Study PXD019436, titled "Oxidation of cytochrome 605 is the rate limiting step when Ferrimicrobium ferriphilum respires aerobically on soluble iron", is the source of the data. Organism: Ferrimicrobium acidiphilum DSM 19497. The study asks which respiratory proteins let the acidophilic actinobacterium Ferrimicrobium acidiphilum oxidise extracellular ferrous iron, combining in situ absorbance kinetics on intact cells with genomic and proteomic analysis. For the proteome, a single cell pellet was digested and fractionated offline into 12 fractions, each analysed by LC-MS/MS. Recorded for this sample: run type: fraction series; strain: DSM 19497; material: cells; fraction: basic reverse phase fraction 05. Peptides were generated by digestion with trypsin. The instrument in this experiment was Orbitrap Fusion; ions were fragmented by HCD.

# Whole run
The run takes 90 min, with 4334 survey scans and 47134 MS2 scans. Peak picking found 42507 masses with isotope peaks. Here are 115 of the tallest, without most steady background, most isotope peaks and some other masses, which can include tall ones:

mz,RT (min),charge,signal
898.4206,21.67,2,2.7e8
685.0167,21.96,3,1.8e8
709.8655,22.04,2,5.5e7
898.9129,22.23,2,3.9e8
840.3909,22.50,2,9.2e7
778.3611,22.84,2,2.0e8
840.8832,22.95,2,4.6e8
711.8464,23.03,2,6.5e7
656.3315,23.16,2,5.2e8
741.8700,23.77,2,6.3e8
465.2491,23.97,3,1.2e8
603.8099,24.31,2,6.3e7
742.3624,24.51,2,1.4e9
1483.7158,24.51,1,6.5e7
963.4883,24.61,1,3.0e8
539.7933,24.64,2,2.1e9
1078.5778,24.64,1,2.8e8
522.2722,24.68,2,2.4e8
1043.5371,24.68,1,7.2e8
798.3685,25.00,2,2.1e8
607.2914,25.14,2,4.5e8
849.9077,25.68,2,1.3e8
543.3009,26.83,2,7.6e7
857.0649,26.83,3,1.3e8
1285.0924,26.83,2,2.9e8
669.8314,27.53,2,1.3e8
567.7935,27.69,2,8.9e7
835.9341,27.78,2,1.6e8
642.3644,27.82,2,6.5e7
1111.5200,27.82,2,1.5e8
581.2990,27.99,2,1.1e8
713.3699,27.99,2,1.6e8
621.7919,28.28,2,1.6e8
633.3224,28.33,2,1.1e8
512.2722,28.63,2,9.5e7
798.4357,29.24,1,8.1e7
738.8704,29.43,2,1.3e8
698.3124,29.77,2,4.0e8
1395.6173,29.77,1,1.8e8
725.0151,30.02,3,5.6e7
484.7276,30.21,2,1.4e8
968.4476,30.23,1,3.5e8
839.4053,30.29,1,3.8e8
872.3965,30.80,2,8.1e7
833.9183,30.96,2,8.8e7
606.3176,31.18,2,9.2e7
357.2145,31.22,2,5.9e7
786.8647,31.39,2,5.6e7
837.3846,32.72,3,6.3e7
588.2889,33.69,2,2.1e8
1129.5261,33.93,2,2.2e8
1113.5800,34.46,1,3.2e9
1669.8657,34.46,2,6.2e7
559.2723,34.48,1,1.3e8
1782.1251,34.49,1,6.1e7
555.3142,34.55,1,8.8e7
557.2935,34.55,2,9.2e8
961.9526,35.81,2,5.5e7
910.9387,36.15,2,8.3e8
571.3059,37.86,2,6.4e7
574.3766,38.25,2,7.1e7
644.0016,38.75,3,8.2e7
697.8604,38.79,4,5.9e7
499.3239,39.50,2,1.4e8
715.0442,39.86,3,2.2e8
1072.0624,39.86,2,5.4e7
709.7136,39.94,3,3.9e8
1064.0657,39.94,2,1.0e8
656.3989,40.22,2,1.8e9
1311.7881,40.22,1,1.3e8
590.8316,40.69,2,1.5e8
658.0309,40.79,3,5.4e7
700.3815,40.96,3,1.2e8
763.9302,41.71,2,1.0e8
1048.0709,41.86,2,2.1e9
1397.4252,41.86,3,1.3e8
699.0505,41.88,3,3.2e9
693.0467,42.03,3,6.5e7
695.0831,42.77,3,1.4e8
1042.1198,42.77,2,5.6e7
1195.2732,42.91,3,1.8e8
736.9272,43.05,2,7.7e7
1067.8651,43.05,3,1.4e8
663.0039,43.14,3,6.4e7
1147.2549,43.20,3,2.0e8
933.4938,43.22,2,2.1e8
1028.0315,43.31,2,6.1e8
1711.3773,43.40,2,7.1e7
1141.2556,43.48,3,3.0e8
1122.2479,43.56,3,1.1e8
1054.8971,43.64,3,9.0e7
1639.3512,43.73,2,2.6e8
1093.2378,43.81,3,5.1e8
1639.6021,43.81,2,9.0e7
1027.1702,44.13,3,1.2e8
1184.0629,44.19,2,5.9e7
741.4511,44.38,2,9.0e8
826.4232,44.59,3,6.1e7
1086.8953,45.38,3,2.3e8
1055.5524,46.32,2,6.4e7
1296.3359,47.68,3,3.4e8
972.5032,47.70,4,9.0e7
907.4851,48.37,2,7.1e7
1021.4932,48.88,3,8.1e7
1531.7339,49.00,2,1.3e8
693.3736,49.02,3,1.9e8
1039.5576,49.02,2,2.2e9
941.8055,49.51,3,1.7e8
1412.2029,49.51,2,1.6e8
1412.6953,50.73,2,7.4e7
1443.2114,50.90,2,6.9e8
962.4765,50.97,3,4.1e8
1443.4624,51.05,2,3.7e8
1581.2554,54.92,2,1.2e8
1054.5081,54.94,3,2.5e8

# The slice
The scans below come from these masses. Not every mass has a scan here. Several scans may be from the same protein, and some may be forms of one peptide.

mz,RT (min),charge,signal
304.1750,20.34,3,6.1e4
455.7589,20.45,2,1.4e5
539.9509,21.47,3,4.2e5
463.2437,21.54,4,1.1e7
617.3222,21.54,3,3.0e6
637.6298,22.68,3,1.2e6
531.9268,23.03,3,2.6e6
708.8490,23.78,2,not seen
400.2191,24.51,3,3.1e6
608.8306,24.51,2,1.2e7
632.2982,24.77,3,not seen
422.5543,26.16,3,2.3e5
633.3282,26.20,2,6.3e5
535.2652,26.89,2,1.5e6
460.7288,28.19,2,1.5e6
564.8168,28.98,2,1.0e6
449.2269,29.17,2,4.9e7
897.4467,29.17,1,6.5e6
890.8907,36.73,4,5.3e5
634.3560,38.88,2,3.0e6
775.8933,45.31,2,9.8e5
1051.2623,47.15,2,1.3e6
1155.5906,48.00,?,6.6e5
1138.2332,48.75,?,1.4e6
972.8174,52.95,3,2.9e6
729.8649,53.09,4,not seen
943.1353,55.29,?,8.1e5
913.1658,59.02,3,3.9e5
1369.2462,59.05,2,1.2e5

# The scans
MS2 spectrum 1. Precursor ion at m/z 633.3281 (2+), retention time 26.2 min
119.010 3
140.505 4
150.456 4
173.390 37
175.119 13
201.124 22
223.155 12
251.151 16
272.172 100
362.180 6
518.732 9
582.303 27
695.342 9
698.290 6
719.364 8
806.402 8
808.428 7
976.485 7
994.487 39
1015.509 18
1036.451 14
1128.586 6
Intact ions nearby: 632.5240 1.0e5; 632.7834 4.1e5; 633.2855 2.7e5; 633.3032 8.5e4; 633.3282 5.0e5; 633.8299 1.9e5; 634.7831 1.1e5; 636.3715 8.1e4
Suggested sequence: HLESDILAN[Deamidated]PR
Chance of being right: 0.99
Source protein: Chromosome partition protein Smc (smc2, A0A0D8FWG2)
Peak labels: y(2)+ 272.17, b(9)+ 994.49, y(9)+ 1015.51, b(2)+ 251.15, y(1)+ 175.12, a(2)+ 223.16, b(6)+ 695.34, b(7)+ 808.43, b(9)-H2O+ 976.49, y(10)+ 1128.59, b(3)-H2O+ 362.18

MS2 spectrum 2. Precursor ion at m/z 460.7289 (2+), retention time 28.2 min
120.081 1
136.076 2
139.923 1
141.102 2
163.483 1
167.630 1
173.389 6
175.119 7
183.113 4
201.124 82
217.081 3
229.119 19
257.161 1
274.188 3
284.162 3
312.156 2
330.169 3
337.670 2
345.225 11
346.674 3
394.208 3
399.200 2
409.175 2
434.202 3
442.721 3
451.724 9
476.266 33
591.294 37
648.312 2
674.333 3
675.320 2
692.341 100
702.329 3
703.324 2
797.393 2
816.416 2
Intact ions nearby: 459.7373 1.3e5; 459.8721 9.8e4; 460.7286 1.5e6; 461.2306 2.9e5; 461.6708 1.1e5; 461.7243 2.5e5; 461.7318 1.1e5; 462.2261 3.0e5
Suggested sequence: DLTDMAVR
Chance of being right: 0.99
Source protein: Putative acyl-CoA dehydrogenase AidB (aidB, A0A0D8FRF4)
Peak labels: y(6)+ 692.34, a(2)+ 201.12, y(5)+ 591.29, y(4)+ 476.27, b(2)+ 229.12, y(3)+ 345.23, parent-H2O++ 451.72, y(1)+ 175.12, y(6)-H2O+ 674.33, TD internal 217.08, y(2)+ 274.19, b(3)+ 330.17, y(7)-H2O++ 394.21, y(6)++ 346.67, y(6)-H2O++ 337.67, y(6)-NH3+ 675.32, b(3)-H2O+ 312.16, y(2)-NH3+ 257.16

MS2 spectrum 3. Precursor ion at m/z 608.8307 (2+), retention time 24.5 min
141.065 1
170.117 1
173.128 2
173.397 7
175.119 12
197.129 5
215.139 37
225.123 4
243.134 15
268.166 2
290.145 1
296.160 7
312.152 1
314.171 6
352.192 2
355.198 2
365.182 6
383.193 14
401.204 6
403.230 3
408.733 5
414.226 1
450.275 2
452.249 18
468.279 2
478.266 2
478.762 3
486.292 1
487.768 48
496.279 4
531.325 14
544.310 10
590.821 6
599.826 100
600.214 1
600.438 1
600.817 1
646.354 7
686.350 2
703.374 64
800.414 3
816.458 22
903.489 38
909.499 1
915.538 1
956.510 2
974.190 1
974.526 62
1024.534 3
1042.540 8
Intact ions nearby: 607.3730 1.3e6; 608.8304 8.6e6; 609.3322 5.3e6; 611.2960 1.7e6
Suggested sequence: Q[Deamidated]IASIGDKLDR
Chance of being right: 0.99
Source protein: Chromosome partition protein Smc (smc2, A0A0D8FWG2)
Peak labels: parent-H2O++ 599.83, y(6)+ 703.37, y(9)+ 974.53, y(9)++ 487.77, y(8)+ 903.49, a(2)+ 215.14, y(7)+ 816.46, y(8)++ 452.25, b(2)+ 243.13, b(4)-H2O+ 383.19, y(4)+ 531.33, y(1)+ 175.12, y(10)++ 544.31, b(10)+ 1042.54, b(3)-H2O+ 296.16, y(5)+ 646.35, b(3)+ 314.17, b(4)+ 401.20, y(7)++ 408.73, b(2)-H2O+ 225.12, b(5)-H2O+ 496.28, y(3)+ 403.23, y(9)-H2O++ 478.76, b(10)-H2O+ 1024.53, y(6)-NH3+ 686.35, y(6)++ 352.19, y(9)-H2O+ 956.51, b(9)-H2O+ 909.50, y(2)+ 290.15

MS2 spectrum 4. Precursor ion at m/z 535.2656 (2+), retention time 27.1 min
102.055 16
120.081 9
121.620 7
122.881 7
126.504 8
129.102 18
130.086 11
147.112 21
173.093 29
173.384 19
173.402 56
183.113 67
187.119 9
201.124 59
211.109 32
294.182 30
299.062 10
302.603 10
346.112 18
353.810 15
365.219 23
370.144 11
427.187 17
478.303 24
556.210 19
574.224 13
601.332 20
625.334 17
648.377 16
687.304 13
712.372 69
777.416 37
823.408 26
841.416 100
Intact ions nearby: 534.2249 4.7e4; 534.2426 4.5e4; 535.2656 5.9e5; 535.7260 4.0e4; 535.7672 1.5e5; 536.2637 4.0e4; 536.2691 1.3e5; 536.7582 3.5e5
Suggested sequence: EVESM[Oxidation]LAFK
Chance of being right: 0.99
Source protein: Transcription termination/antitermination protein NusG (nusG, A0A0D8FWQ0)
Peak labels: y(7)+ 841.42, y(6)+ 712.37, a(2)+ 201.12, y(7)-CH4SO+ 777.42, b(2)-H2O+ 211.11, y(2)+ 294.18, y(7)-H2O+ 823.41, y(4)+ 478.30, y(3)+ 365.22, y(1)+ 147.11, y(1)-H2O+ 129.10, b(4)-H2O+ 427.19, y(5)+ 625.33, a(1)+ 102.06, y(6)-CH4SO+ 648.38, b(6)-H2O+ 687.30, b(5)-H2O+ 574.22, y(1)-NH3+ 130.09, F immonium 120.08

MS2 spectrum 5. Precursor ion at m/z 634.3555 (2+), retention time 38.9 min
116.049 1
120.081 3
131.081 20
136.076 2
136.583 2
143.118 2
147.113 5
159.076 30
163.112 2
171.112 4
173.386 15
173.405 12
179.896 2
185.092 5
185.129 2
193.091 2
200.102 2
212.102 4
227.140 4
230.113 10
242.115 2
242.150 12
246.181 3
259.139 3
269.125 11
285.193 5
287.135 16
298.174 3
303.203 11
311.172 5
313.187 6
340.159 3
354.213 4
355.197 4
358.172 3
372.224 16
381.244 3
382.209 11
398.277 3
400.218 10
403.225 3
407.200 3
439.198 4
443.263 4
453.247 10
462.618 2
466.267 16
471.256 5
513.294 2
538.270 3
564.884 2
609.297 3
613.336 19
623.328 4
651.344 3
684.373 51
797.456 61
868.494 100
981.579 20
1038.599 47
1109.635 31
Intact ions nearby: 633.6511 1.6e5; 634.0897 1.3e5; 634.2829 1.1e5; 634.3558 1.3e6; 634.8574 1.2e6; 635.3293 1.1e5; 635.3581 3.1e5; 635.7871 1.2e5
Suggested sequence: SAAGLALAFYGVK
Chance of being right: 0.99
Source protein: Putative acyl-CoA dehydrogenase AidB (aidB, A0A0D8FRF4)
Peak labels: y(8)+ 868.49, y(7)+ 797.46, y(6)+ 684.37, y(10)+ 1038.60, y(11)+ 1109.64, b(2)+ 159.08, a(2)+ 131.08, y(9)+ 981.58, y(5)+ 613.34, y(4)+ 466.27, b(4)+ 287.14, a(5)+ 372.22, AGL internal 242.15, b(4)-H2O+ 269.13, b(5)-H2O+ 382.21, y(3)+ 303.20, b(3)+ 230.11, b(5)+ 400.22, b(6)-H2O+ 453.25, AAGL internal 313.19, b(6)+ 471.26, y(1)+ 147.11, y(3)-H2O+ 285.19, GL internal 171.11, b(3)-H2O+ 212.10, a(6)+ 443.26, AFYG internal 439.20, F immonium 120.08, a(4)+ 259.14, y(2)+ 246.18, Y immonium 136.08, LA internal 185.13, AAG internal 200.10, GL-CO internal 143.12

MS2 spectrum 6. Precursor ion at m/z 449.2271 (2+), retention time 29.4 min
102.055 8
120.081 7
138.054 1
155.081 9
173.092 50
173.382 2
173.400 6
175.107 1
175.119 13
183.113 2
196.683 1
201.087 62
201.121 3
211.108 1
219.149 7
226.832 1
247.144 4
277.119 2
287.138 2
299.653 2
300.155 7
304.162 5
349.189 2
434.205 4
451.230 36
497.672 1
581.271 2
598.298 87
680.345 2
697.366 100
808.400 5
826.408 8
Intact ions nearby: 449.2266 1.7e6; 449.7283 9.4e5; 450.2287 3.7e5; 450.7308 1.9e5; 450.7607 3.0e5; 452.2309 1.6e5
Suggested sequence: AEVFFER
Chance of being right: 0.99
Source protein: Ribosome hibernation promoting factor (hpf, A0A0D8FUW9)
Peak labels: y(5)+ 697.37, y(4)+ 598.30, b(2)+ 201.09, a(2)+ 173.09, y(3)+ 451.23, y(1)+ 175.12, E immonium 102.06, y(6)+ 826.41, F immonium 120.08, b(3)+ 300.16, VF-CO internal 219.15, y(6)-H2O+ 808.40, y(2)+ 304.16, y(3)-NH3+ 434.21, VF internal 247.14, y(4)++ 299.65, y(4)-NH3+ 581.27, y(5)-NH3+ 680.35, FE internal 277.12, y(2)-NH3+ 287.14, y(5)++ 349.19

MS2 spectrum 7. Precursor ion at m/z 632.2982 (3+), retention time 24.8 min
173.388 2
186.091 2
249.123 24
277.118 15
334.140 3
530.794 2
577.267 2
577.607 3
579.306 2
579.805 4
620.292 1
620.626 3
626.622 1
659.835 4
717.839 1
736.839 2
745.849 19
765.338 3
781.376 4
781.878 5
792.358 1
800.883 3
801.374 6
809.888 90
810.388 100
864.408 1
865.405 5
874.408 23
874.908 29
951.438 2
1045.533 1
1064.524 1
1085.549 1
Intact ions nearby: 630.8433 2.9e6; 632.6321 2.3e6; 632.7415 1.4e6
Suggested sequence: FEGAGDEEMRRPLMEK
Chance of being right: 0.90
Source protein: Cytochrome bc1 complex Rieske iron-sulfur subunit (aioB, A0A0D8FXA0)
Peak labels: y(14)++ 13C 810.39, y(14)++ 809.89, y(15)++ 13C 874.91, a(2)+ 249.12, y(15)++ 874.41, b(2)+ 277.12, y(15)-H2O++ 865.41, y(13)++ 13C 781.88, y(10)++ 659.84, y(13)++ 781.38, y(14)-H2O++ 800.88, b(3)+ 334.14, y(8)++ 530.79, parent-NH3+++ 626.62

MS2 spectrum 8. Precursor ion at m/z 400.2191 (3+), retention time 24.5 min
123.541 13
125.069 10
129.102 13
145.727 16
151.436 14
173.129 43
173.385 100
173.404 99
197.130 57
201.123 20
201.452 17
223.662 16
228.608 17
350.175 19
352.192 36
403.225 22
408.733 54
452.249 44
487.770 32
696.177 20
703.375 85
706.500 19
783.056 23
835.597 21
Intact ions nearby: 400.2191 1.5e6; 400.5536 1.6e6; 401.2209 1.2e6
Against scan 3, the neutral mass is about 18.01 Da lighter. Shared peaks include scan 3's y(3)+, y(6)+, y(6)++, y(7)++, y(8)++ and y(9)++.
Suggested sequence: [Gln->pyro-Glu]-QIASIGDKLDR
Chance of being right: 0.99
Source protein: Chromosome partition protein Smc (smc2, A0A0D8FWG2)
Peak labels: y(6)+ 703.38, a(2)+ 197.13, y(7)++ 408.73, y(8)++ 452.25, SI-CO internal 173.13, y(6)++ 352.19, y(9)++ 487.77, y(3)+ 403.23, SI internal 201.12

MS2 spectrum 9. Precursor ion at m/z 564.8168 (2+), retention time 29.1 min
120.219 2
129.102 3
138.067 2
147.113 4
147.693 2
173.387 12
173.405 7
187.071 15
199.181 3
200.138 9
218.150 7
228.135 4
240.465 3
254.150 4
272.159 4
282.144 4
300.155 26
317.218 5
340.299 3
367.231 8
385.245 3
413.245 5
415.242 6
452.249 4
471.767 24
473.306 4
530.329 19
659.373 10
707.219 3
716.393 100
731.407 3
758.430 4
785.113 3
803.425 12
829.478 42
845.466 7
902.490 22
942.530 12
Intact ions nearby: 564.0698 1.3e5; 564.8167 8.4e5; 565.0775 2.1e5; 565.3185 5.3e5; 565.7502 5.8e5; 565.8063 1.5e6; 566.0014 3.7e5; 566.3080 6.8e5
Suggested sequence: Q[Deamidated]GLLGEGGVVAK
Chance of being right: 0.99
Source protein: UDP-glucose 4-epimerase (FEAC_00870, A0A0D8FY00)
Peak labels: y(8)+ 716.39, y(9)+ 829.48, b(3)+ 300.16, y(6)+ 530.33, b(2)+ 187.07, y(7)+ 659.37, y(2)-H2O+ 200.14, y(2)+ 218.15, y(9)++ 415.24, y(3)+ 317.22, b(3)-H2O+ 282.14, y(1)+ 147.11, b(5)-H2O+ 452.25, y(5)+ 473.31, a(3)+ 272.16, y(1)-H2O+ 129.10

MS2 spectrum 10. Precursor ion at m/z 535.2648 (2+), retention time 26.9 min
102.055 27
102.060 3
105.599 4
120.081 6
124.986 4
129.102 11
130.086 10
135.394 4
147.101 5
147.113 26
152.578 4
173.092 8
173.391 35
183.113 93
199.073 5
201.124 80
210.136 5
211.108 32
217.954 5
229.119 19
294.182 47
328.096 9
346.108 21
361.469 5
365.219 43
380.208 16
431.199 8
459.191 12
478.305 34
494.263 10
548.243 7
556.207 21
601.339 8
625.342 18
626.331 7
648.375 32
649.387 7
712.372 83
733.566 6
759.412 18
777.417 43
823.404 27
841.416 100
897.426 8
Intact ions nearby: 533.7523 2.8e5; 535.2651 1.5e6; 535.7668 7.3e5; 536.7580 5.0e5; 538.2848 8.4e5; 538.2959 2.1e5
Same precursor as scan 4 and at about the same time. Recurring here: scan 4's y(1)+, y(2)+, y(3)+, y(4)+, y(5)+, y(6)+ and y(7)+.
Suggested sequence: EVESM[Oxidation]LAFK
Chance of being right: 0.99
Source protein: Transcription termination/antitermination protein NusG (nusG, A0A0D8FWQ0)
Peak labels: y(7)+ 841.42, y(6)+ 712.37, a(2)+ 201.12, y(2)+ 294.18, y(3)+ 365.22, y(7)-CH4SO+ 777.42, y(4)+ 478.31, y(6)-CH4SO+ 648.38, b(2)-H2O+ 211.11, a(1)+ 102.06, y(7)-H2O+ 823.40, y(1)+ 147.11, b(2)+ 229.12, y(5)+ 625.34, y(1)-H2O+ 129.10, y(1)-NH3+ 130.09, F immonium 120.08

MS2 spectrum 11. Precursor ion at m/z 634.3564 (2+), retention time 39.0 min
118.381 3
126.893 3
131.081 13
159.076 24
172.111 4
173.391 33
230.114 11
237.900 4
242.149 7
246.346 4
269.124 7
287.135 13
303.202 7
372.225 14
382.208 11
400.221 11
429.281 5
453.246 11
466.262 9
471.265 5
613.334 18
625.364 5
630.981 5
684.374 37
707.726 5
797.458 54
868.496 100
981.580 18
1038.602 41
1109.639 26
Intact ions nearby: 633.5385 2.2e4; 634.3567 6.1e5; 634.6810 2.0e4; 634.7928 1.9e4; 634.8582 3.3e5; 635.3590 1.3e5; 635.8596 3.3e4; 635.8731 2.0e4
The same precursor as scan 5 and at about the same time. The peaks in common include scan 5's y(4)+, y(5)+, y(6)+, y(7)+, y(8)+, y(9)+, y(10)+ and y(11)+.
Suggested sequence: SAAGLALAFYGVK
Chance of being right: 0.99
Source protein: Putative acyl-CoA dehydrogenase AidB (aidB, A0A0D8FRF4)
Peak labels: y(8)+ 868.50, y(7)+ 797.46, y(10)+ 1038.60, y(6)+ 684.37, y(11)+ 1109.64, b(2)+ 159.08, y(5)+ 613.33, y(9)+ 981.58, a(5)+ 372.23, b(4)+ 287.14, a(2)+ 131.08, b(3)+ 230.11, b(6)-H2O+ 453.25, b(5)-H2O+ 382.21, b(5)+ 400.22, y(4)+ 466.26, b(4)-H2O+ 269.12, y(3)+ 303.20, AGL internal 242.15, b(6)+ 471.27

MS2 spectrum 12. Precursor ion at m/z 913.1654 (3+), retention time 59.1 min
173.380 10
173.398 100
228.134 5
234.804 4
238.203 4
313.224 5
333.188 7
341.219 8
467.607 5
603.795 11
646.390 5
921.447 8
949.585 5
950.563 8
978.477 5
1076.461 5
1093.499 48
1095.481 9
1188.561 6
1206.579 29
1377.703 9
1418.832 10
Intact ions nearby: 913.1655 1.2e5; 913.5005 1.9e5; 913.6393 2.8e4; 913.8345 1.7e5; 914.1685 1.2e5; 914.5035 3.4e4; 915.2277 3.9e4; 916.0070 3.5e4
Suggested sequence: IGGIPVVLAELLDAGLLN[Deamidated]GDC[Carbamidomethyl]LTVTGR
Chance of being right: 0.90
Source protein: Dihydroxy-acid dehydratase (ilvD, A0A0D8FWM1)
Peak labels: y(10)+ 1093.50, y(11)+ 1206.58, y(11)++ 603.80, b(15)+ 1418.83, b(4)+ 341.22, y(8)+ 921.45, y(3)+ 333.19, y(11)-H2O+ 1188.56, y(9)+ 978.48, b(10)+ 949.59, y(6)+ 646.39, b(3)+ 228.13, y(10)-NH3+ 1076.46, a(4)+ 313.22

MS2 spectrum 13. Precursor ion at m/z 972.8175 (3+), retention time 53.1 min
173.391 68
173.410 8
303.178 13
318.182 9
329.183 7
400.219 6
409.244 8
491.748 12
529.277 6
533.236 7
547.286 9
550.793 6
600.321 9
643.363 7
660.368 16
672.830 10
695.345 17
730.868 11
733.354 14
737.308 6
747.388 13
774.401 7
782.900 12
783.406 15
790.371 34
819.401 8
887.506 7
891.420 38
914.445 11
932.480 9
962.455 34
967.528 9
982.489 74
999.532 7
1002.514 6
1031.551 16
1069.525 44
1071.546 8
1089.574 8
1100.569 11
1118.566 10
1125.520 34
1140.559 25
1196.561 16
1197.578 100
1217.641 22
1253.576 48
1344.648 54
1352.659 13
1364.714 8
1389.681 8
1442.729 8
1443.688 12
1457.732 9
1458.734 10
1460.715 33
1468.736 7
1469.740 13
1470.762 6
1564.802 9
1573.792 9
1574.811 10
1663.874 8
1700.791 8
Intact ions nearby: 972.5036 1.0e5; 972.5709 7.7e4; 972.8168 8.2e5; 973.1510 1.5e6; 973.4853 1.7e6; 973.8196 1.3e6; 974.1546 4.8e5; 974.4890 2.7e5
Suggested sequence: FRGETLDLVSVFEAVGAYATGSIDDQR
Chance of being right: 0.99
Source protein: Dihydroxy-acid dehydratase (ilvD, A0A0D8FWM1)
Peak labels: y(12)+ 1253.58, y(8)+ 891.42, y(7)+ 790.37, y(9)+ 962.46, y(10)+ 1125.52, b(11)+ 1217.64, b(9)+ 1031.55, y(11)+ 1196.56, b(14)++ 13C 783.41, y(6)+ 733.35, b(13)++ 747.39, y(13)+ 1352.66, y(2)+ 303.18, b(14)++ 782.90, b(10)-H2O+ 1100.57, parent++ 1458.73, b(8)+ 932.48, b(11)-H2O++ 600.32, b(14)+ 1564.80, b(7)+ 819.40, b(15)+ 1663.87, b(12)+ 1364.71, y(4)+ 533.24, b(14)-NH3++ 774.40, b(10)-H2O++ 550.79

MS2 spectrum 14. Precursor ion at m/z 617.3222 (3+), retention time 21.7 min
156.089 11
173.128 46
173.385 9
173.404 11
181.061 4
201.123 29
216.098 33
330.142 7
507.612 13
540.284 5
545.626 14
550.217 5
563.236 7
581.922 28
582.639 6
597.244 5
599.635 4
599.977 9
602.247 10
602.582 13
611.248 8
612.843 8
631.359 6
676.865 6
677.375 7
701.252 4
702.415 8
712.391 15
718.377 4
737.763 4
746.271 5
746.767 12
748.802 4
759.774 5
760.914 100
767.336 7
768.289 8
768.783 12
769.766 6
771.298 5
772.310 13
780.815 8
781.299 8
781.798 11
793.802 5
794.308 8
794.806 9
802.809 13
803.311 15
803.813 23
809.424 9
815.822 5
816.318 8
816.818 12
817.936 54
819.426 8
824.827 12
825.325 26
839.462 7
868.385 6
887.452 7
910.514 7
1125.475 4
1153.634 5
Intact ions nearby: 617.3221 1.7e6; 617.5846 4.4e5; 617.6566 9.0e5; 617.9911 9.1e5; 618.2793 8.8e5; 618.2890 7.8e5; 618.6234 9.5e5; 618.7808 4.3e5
Suggested sequence: SQNPAQADKAHAEITLR
Chance of being right: 0.99
Source protein: Ribosome hibernation promoting factor (hpf, A0A0D8FUW9)
Peak labels: y(14)++ 760.91, y(15)++ 817.94, b(2)+ 216.10, y(13)++ 712.39, y(15)+++ 545.63, y(14)+++ 507.61, y(15)-NH3++ 809.42, y(11)++ 612.84, y(6)+ 702.42, y(7)+ 839.46, b(3)+ 330.14, y(8)+ 910.51, y(12)++ 676.87, y(10)+ 1153.63

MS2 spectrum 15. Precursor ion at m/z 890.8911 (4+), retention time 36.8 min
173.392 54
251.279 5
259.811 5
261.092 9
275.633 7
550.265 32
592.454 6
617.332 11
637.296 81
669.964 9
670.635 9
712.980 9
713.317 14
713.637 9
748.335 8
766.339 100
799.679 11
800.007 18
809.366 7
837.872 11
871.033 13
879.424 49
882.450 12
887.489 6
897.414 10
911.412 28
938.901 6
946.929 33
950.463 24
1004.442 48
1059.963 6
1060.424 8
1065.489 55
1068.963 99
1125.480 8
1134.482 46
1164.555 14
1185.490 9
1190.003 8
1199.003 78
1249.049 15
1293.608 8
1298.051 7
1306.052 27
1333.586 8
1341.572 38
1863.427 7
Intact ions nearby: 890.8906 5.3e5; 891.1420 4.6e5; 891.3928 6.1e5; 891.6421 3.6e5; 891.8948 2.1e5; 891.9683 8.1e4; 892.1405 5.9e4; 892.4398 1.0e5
Suggested sequence: LGDVGVDHIDHGEASDGFADEMEVDAIESPYDR
Chance of being right: 0.90
Source protein: Transcription termination/antitermination protein NusG (nusG, A0A0D8FWQ0)
Peak labels: y(6)+ 766.34, b(21)++ 1068.96, y(5)+ 637.30, b(23)++ 1199.00, y(9)+ 1065.49, y(7)+ 879.42, b(20)++ 1004.44, b(22)++ 1134.48, b(26)++ 1341.57, b(19)++ 946.93, y(4)+ 550.27, b(18)++ 911.41, b(25)++ 1306.05, y(8)+ 950.46, b(23)+++ 13C 800.01, b(21)+++ 13C 713.32, y(10)+ 1164.56, b(25)+++ 871.03, b(23)+++ 799.68, b(17)++ 837.87, b(20)+++ 669.96, b(21)+++ 712.98, EM internal 261.09, b(22)-H2O++ 1125.48, b(23)-H2O++ 1190.00, y(11)+ 1293.61, y(6)-H2O+ 748.34, b(16)++ 809.37, y(4)++ 275.63, b(21)-H2O++ 1059.96

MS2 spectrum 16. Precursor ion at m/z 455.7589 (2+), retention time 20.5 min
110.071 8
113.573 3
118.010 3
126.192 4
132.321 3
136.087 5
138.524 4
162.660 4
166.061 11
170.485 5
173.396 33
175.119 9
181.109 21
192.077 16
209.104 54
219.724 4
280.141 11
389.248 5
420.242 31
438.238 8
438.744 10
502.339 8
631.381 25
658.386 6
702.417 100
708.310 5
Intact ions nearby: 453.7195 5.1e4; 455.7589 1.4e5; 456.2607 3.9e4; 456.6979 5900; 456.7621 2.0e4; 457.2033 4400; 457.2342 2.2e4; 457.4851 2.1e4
Suggested sequence: AHAEITLR
Chance of being right: 0.99
Source protein: Ribosome hibernation promoting factor (hpf, A0A0D8FUW9)
Peak labels: y(6)+ 702.42, b(2)+ 209.10, y(7)++ 420.24, y(5)+ 631.38, a(2)+ 181.11, b(3)+ 280.14, y(1)+ 175.12, H immonium 110.07, y(4)+ 502.34, y(3)+ 389.25

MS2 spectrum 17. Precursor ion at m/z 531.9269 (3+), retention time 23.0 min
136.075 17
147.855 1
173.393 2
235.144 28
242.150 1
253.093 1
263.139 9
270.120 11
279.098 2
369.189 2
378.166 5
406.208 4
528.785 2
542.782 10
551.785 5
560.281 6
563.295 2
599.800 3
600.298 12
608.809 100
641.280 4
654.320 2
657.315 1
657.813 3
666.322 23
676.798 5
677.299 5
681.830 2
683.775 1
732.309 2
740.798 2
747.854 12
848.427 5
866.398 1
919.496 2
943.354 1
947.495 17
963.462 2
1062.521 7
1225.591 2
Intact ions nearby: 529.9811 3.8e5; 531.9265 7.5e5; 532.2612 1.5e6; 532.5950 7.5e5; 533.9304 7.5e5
Suggested sequence: VYDPPRPDGEVVHN
Chance of being right: 0.99
Source protein: Dihydroxy-acid dehydratase (ilvD, A0A0D8FWM1)
Peak labels: y(11)++ 608.81, a(2)+ 235.14, y(12)++ 666.32, Y immonium 136.08, y(11)-NH3++ 600.30, y(13)++ 747.85, y(2)+ 270.12, b(2)+ 263.14, y(10)++ 560.28, b(3)+ 378.17, y(11)+++ 406.21, y(11)-H2O++ 599.80, y(12)-NH3++ 657.81, b(11)+ 1225.59, PPRPD internal 563.30, y(6)+ 654.32, y(3)+ 369.19, YD internal 279.10, y(2)-NH3+ 253.09, y(12)-H2O++ 657.32, y(8)+ 866.40

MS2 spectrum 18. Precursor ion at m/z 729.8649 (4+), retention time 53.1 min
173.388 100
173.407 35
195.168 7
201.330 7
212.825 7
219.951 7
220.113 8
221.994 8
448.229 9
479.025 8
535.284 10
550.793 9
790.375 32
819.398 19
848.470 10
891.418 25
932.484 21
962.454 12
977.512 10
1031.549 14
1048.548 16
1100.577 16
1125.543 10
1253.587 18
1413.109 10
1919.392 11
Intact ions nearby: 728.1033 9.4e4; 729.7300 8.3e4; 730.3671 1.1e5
The same neutral mass as scan 13, at another charge and at about the same time. Recurring here: that scan's b(7)+, b(8)+, b(9)+, y(7)+, y(8)+, y(9)+ and y(12)+.
Suggested sequence: FRGETLDLVSVFEAVGAYATGSIDDQR
Chance of being right: 0.90
Source protein: Dihydroxy-acid dehydratase (ilvD, A0A0D8FWM1)
Peak labels: y(7)+ 790.38, y(8)+ 891.42, b(8)+ 932.48, b(7)+ 819.40, y(12)+ 1253.59, b(10)-H2O+ 1100.58, b(9)+ 1031.55, y(9)+ 962.45, b(10)-H2O++ 550.79

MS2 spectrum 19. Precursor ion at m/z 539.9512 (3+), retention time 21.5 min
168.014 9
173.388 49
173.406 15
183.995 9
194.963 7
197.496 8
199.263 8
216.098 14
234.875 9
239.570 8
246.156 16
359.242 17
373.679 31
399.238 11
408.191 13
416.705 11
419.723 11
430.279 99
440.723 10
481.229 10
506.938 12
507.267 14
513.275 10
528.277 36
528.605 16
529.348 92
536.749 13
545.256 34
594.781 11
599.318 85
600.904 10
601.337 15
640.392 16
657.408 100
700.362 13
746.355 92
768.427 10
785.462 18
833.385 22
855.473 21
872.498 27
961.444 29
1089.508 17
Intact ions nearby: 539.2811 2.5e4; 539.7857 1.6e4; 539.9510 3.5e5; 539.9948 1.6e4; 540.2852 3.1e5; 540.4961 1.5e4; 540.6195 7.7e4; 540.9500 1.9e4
Suggested sequence: RIEEAM[Oxidation]SQQVAIAR
Chance of being right: 0.99
Source protein: Chromosome partition protein Smc (smc2, A0A0D8FWG2)
Peak labels: y(6)+ 657.41, y(4)+ 430.28, y(5)+ 529.35, b(6)+ 746.36, b(5)+ 599.32, b(4)+ 528.28, b(9)++ 545.26, b(6)++ 373.68, b(8)+ 961.44, y(8)+ 872.50, b(7)+ 833.39, y(8)-NH3+ 855.47, y(7)+ 785.46, b(9)+ 1089.51, y(3)+ 359.24, y(2)+ 246.16, SQ internal 216.10, b(9)-NH3++ 536.75, b(7)-H2O++ 408.19, b(3)+ 399.24, b(8)++ 481.23

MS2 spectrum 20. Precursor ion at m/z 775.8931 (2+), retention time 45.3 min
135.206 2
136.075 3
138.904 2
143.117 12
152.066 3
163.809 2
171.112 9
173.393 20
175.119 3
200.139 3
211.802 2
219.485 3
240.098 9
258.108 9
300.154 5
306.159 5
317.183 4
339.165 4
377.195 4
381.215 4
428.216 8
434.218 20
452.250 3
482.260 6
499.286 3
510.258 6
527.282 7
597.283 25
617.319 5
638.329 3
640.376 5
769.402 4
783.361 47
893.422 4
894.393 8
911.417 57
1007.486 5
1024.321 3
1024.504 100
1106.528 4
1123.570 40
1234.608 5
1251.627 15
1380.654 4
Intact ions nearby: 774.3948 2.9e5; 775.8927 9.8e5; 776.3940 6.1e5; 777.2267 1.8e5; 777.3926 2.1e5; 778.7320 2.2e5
Suggested sequence: GLEQVLQWYGAMR
Chance of being right: 0.99
Source protein: UDP-glucose 4-epimerase (FEAC_00870, A0A0D8FY00)
Peak labels: y(8)+ 1024.50, y(7)+ 911.42, y(6)+ 783.36, y(9)+ 1123.57, y(5)+ 597.28, y(4)+ 434.22, y(10)+ 1251.63, a(2)+ 143.12, EQ-H2O internal 240.10, b(2)+ 171.11, EQ internal 258.11, b(4)+ 428.22, y(7)-NH3+ 894.39, b(5)+ 527.28, b(5)-NH3+ 510.26, b(6)+ 640.38, y(8)-NH3+ 1007.49, b(3)+ 300.15, y(10)-NH3+ 1234.61, y(2)+ 306.16, y(11)+ 1380.65, y(9)-NH3+ 1106.53, y(3)+ 377.20, y(1)+ 175.12, a(5)+ 499.29, Y immonium 136.08

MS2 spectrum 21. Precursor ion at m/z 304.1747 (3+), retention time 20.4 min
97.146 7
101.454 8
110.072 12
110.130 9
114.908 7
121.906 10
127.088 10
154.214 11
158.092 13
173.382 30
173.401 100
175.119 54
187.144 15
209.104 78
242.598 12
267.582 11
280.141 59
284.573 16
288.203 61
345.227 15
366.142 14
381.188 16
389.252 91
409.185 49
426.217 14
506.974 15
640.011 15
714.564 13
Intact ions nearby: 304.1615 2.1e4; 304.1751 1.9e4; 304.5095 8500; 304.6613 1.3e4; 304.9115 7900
Same neutral mass as scan 16, in a different charge state and at about the same time. The peaks in common include scan 16's b(2)+, b(3)+, y(1)+ and y(3)+.
Suggested sequence: AHAEITLR
Chance of being right: 0.99
Source protein: Ribosome hibernation promoting factor (hpf, A0A0D8FUW9)
Peak labels: y(3)+ 389.25, b(2)+ 209.10, y(2)+ 288.20, b(3)+ 280.14, y(1)+ 175.12, b(4)+ 409.19, a(4)+ 381.19, y(1)-NH3+ 158.09, H immonium 110.07

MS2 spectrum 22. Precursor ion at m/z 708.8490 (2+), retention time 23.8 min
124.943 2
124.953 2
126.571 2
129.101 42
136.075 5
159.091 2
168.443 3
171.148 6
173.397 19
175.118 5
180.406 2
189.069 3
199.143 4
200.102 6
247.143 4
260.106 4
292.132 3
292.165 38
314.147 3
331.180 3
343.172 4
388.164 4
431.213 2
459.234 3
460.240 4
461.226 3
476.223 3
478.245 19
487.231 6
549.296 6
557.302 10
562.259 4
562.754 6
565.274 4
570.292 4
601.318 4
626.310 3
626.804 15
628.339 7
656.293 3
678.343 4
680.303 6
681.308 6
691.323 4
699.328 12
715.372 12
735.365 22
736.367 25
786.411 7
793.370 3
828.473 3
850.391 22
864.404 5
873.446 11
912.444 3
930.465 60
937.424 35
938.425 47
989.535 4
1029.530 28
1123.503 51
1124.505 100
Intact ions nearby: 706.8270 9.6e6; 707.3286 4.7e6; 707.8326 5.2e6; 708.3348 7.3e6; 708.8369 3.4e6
Suggested sequence: GMAQVGSASAPAVDR
Chance of being right: 0.99
Source protein: Dihydroxy-acid dehydratase (ilvD, A0A0D8FWM1)
Peak labels: y(10)+ 930.47, y(11)+ 1029.53, y(7)+ 715.37, y(9)+ 873.45, y(5)+ 557.30, y(8)+ 786.41, y(6)+ 628.34, b(5)+ 487.23, y(1)+ 175.12, b(4)+ 388.16, b(3)+ 260.11, y(12)-H2O++ 570.29, b(2)+ 189.07, a(5)+ 459.23, y(10)-H2O+ 912.44

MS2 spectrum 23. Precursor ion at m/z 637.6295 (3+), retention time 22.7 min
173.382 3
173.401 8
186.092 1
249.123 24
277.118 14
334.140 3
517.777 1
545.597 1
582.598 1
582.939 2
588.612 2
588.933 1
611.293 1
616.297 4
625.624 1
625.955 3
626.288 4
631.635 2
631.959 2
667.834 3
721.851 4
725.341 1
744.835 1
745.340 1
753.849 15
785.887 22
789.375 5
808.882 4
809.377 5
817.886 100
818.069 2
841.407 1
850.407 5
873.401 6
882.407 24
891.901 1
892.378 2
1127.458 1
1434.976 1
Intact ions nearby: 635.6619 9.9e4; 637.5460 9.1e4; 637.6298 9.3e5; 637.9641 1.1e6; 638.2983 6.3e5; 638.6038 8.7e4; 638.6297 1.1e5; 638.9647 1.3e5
Compared with scan 7, this peptide measures about 15.99 Da heavier. Shared peaks include scan 7's b(2)+ and b(3)+. Moved by the same mass, divided by the ion's charge: that scan's y(10)++ to 667.83, y(13)++ to 789.38, y(14)++ to 817.89, y(15)++ to 882.41.
Suggested sequence: FEGAGDEEMRRPLM[Oxidation]EK
Chance of being right: 0.70
Alternative assignments: FEGAGDEEM[Oxidation]RRPLMEK (confidence 0.20)
Source protein: Cytochrome bc1 complex Rieske iron-sulfur subunit (aioB, A0A0D8FXA0)
Peak labels for the leading candidate: y(14)++ 817.89, y(15)++ 882.41, a(2)+ 249.12, y(14)-CH4SO++ 785.89, y(12)++ 753.85, b(2)+ 277.12, y(15)-H2O++ 873.40, y(14)-NH3++ 809.38, y(15)-CH4SO++ 850.41, y(13)++ 789.38, y(12)-CH4SO++ 721.85, y(14)-H2O++ 808.88, y(5)-NH3+ 616.30, b(3)+ 334.14, y(10)++ 667.83, parent-NH3+++ 631.96, y(12)-NH3++ 745.34, y(11)++ 725.34

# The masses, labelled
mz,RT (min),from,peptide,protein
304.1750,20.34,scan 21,AHAEITLR,hpf
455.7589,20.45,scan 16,AHAEITLR,hpf
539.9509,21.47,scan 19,RIEEAM[Oxidation]SQQVAIAR,smc2
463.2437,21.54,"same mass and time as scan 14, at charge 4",SQNPAQADKAHAEITLR,hpf
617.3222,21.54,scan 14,SQNPAQADKAHAEITLR,hpf
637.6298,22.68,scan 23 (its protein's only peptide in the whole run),FEGAGDEEMRRPLM[Oxidation]EK (site uncertain),aioB (rests on one peptide)
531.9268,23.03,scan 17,VYDPPRPDGEVVHN,ilvD
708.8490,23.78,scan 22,GMAQVGSASAPAVDR,ilvD
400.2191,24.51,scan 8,[Gln->pyro-Glu]-QIASIGDKLDR,smc2
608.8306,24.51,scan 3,Q[Deamidated]IASIGDKLDR,smc2
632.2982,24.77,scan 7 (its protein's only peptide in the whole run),FEGAGDEEMRRPLMEK,aioB (rests on one peptide)
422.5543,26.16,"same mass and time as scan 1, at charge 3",HLESDILAN[Deamidated]PR,smc2
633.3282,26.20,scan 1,HLESDILAN[Deamidated]PR,smc2
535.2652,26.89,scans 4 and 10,EVESM[Oxidation]LAFK,nusG
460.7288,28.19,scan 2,DLTDMAVR,aidB
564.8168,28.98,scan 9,Q[Deamidated]GLLGEGGVVAK,UDP-glucose 4-epimerase (A0A0D8FY00)
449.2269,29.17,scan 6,AEVFFER,hpf
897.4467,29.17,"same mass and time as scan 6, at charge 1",AEVFFER,hpf
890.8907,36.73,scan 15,LGDVGVDHIDHGEASDGFADEMEVDAIESPYDR,nusG
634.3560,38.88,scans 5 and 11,SAAGLALAFYGVK,aidB
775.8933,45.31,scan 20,GLEQVLQWYGAMR,UDP-glucose 4-epimerase (A0A0D8FY00)
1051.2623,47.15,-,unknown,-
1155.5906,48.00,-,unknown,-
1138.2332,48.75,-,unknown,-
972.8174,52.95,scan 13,FRGETLDLVSVFEAVGAYATGSIDDQR,ilvD
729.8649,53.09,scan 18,FRGETLDLVSVFEAVGAYATGSIDDQR,ilvD
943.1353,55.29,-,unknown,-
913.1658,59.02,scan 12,IGGIPVVLAELLDAGLLN[Deamidated]GDC[Carbamidomethyl]LTVTGR,ilvD
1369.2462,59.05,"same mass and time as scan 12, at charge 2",IGGIPVVLAELLDAGLLN[Deamidated]GDC[Carbamidomethyl]LTVTGR,ilvD

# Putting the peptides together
- Scans 1, 3, 8 and 19: 3 peptides of Chromosome partition protein Smc (smc2, A0A0D8FWG2). These scans cover residues 46-56, 152-162 and 260-273 of its 286 residues.
- Scans 2, 5 and 11: 2 peptides of Putative acyl-CoA dehydrogenase AidB (aidB, A0A0D8FRF4). These scans cover residues 322-342 of its 534 residues.
- Scans 4, 10 and 15: 2 peptides of Transcription termination/antitermination protein NusG (nusG, A0A0D8FWQ0). These scans cover residues 46-78 and 179-187 of its 257 residues.
- Scans 6, 14, 16 and 21: 3 peptides of Ribosome hibernation promoting factor (hpf, A0A0D8FUW9). These scans cover residues 37-60 of its 183 residues.
- Scans 9 and 20: 2 peptides of UDP-glucose 4-epimerase (FEAC_00870, A0A0D8FY00). These scans cover residues 186-197 and 305-317 of its 323 residues.
- Scans 12, 13, 17, 18 and 22: 4 peptides of Dihydroxy-acid dehydratase (ilvD, A0A0D8FWM1). These scans cover residues 158-184, 216-230, 325-351 and 359-372 of its 561 residues.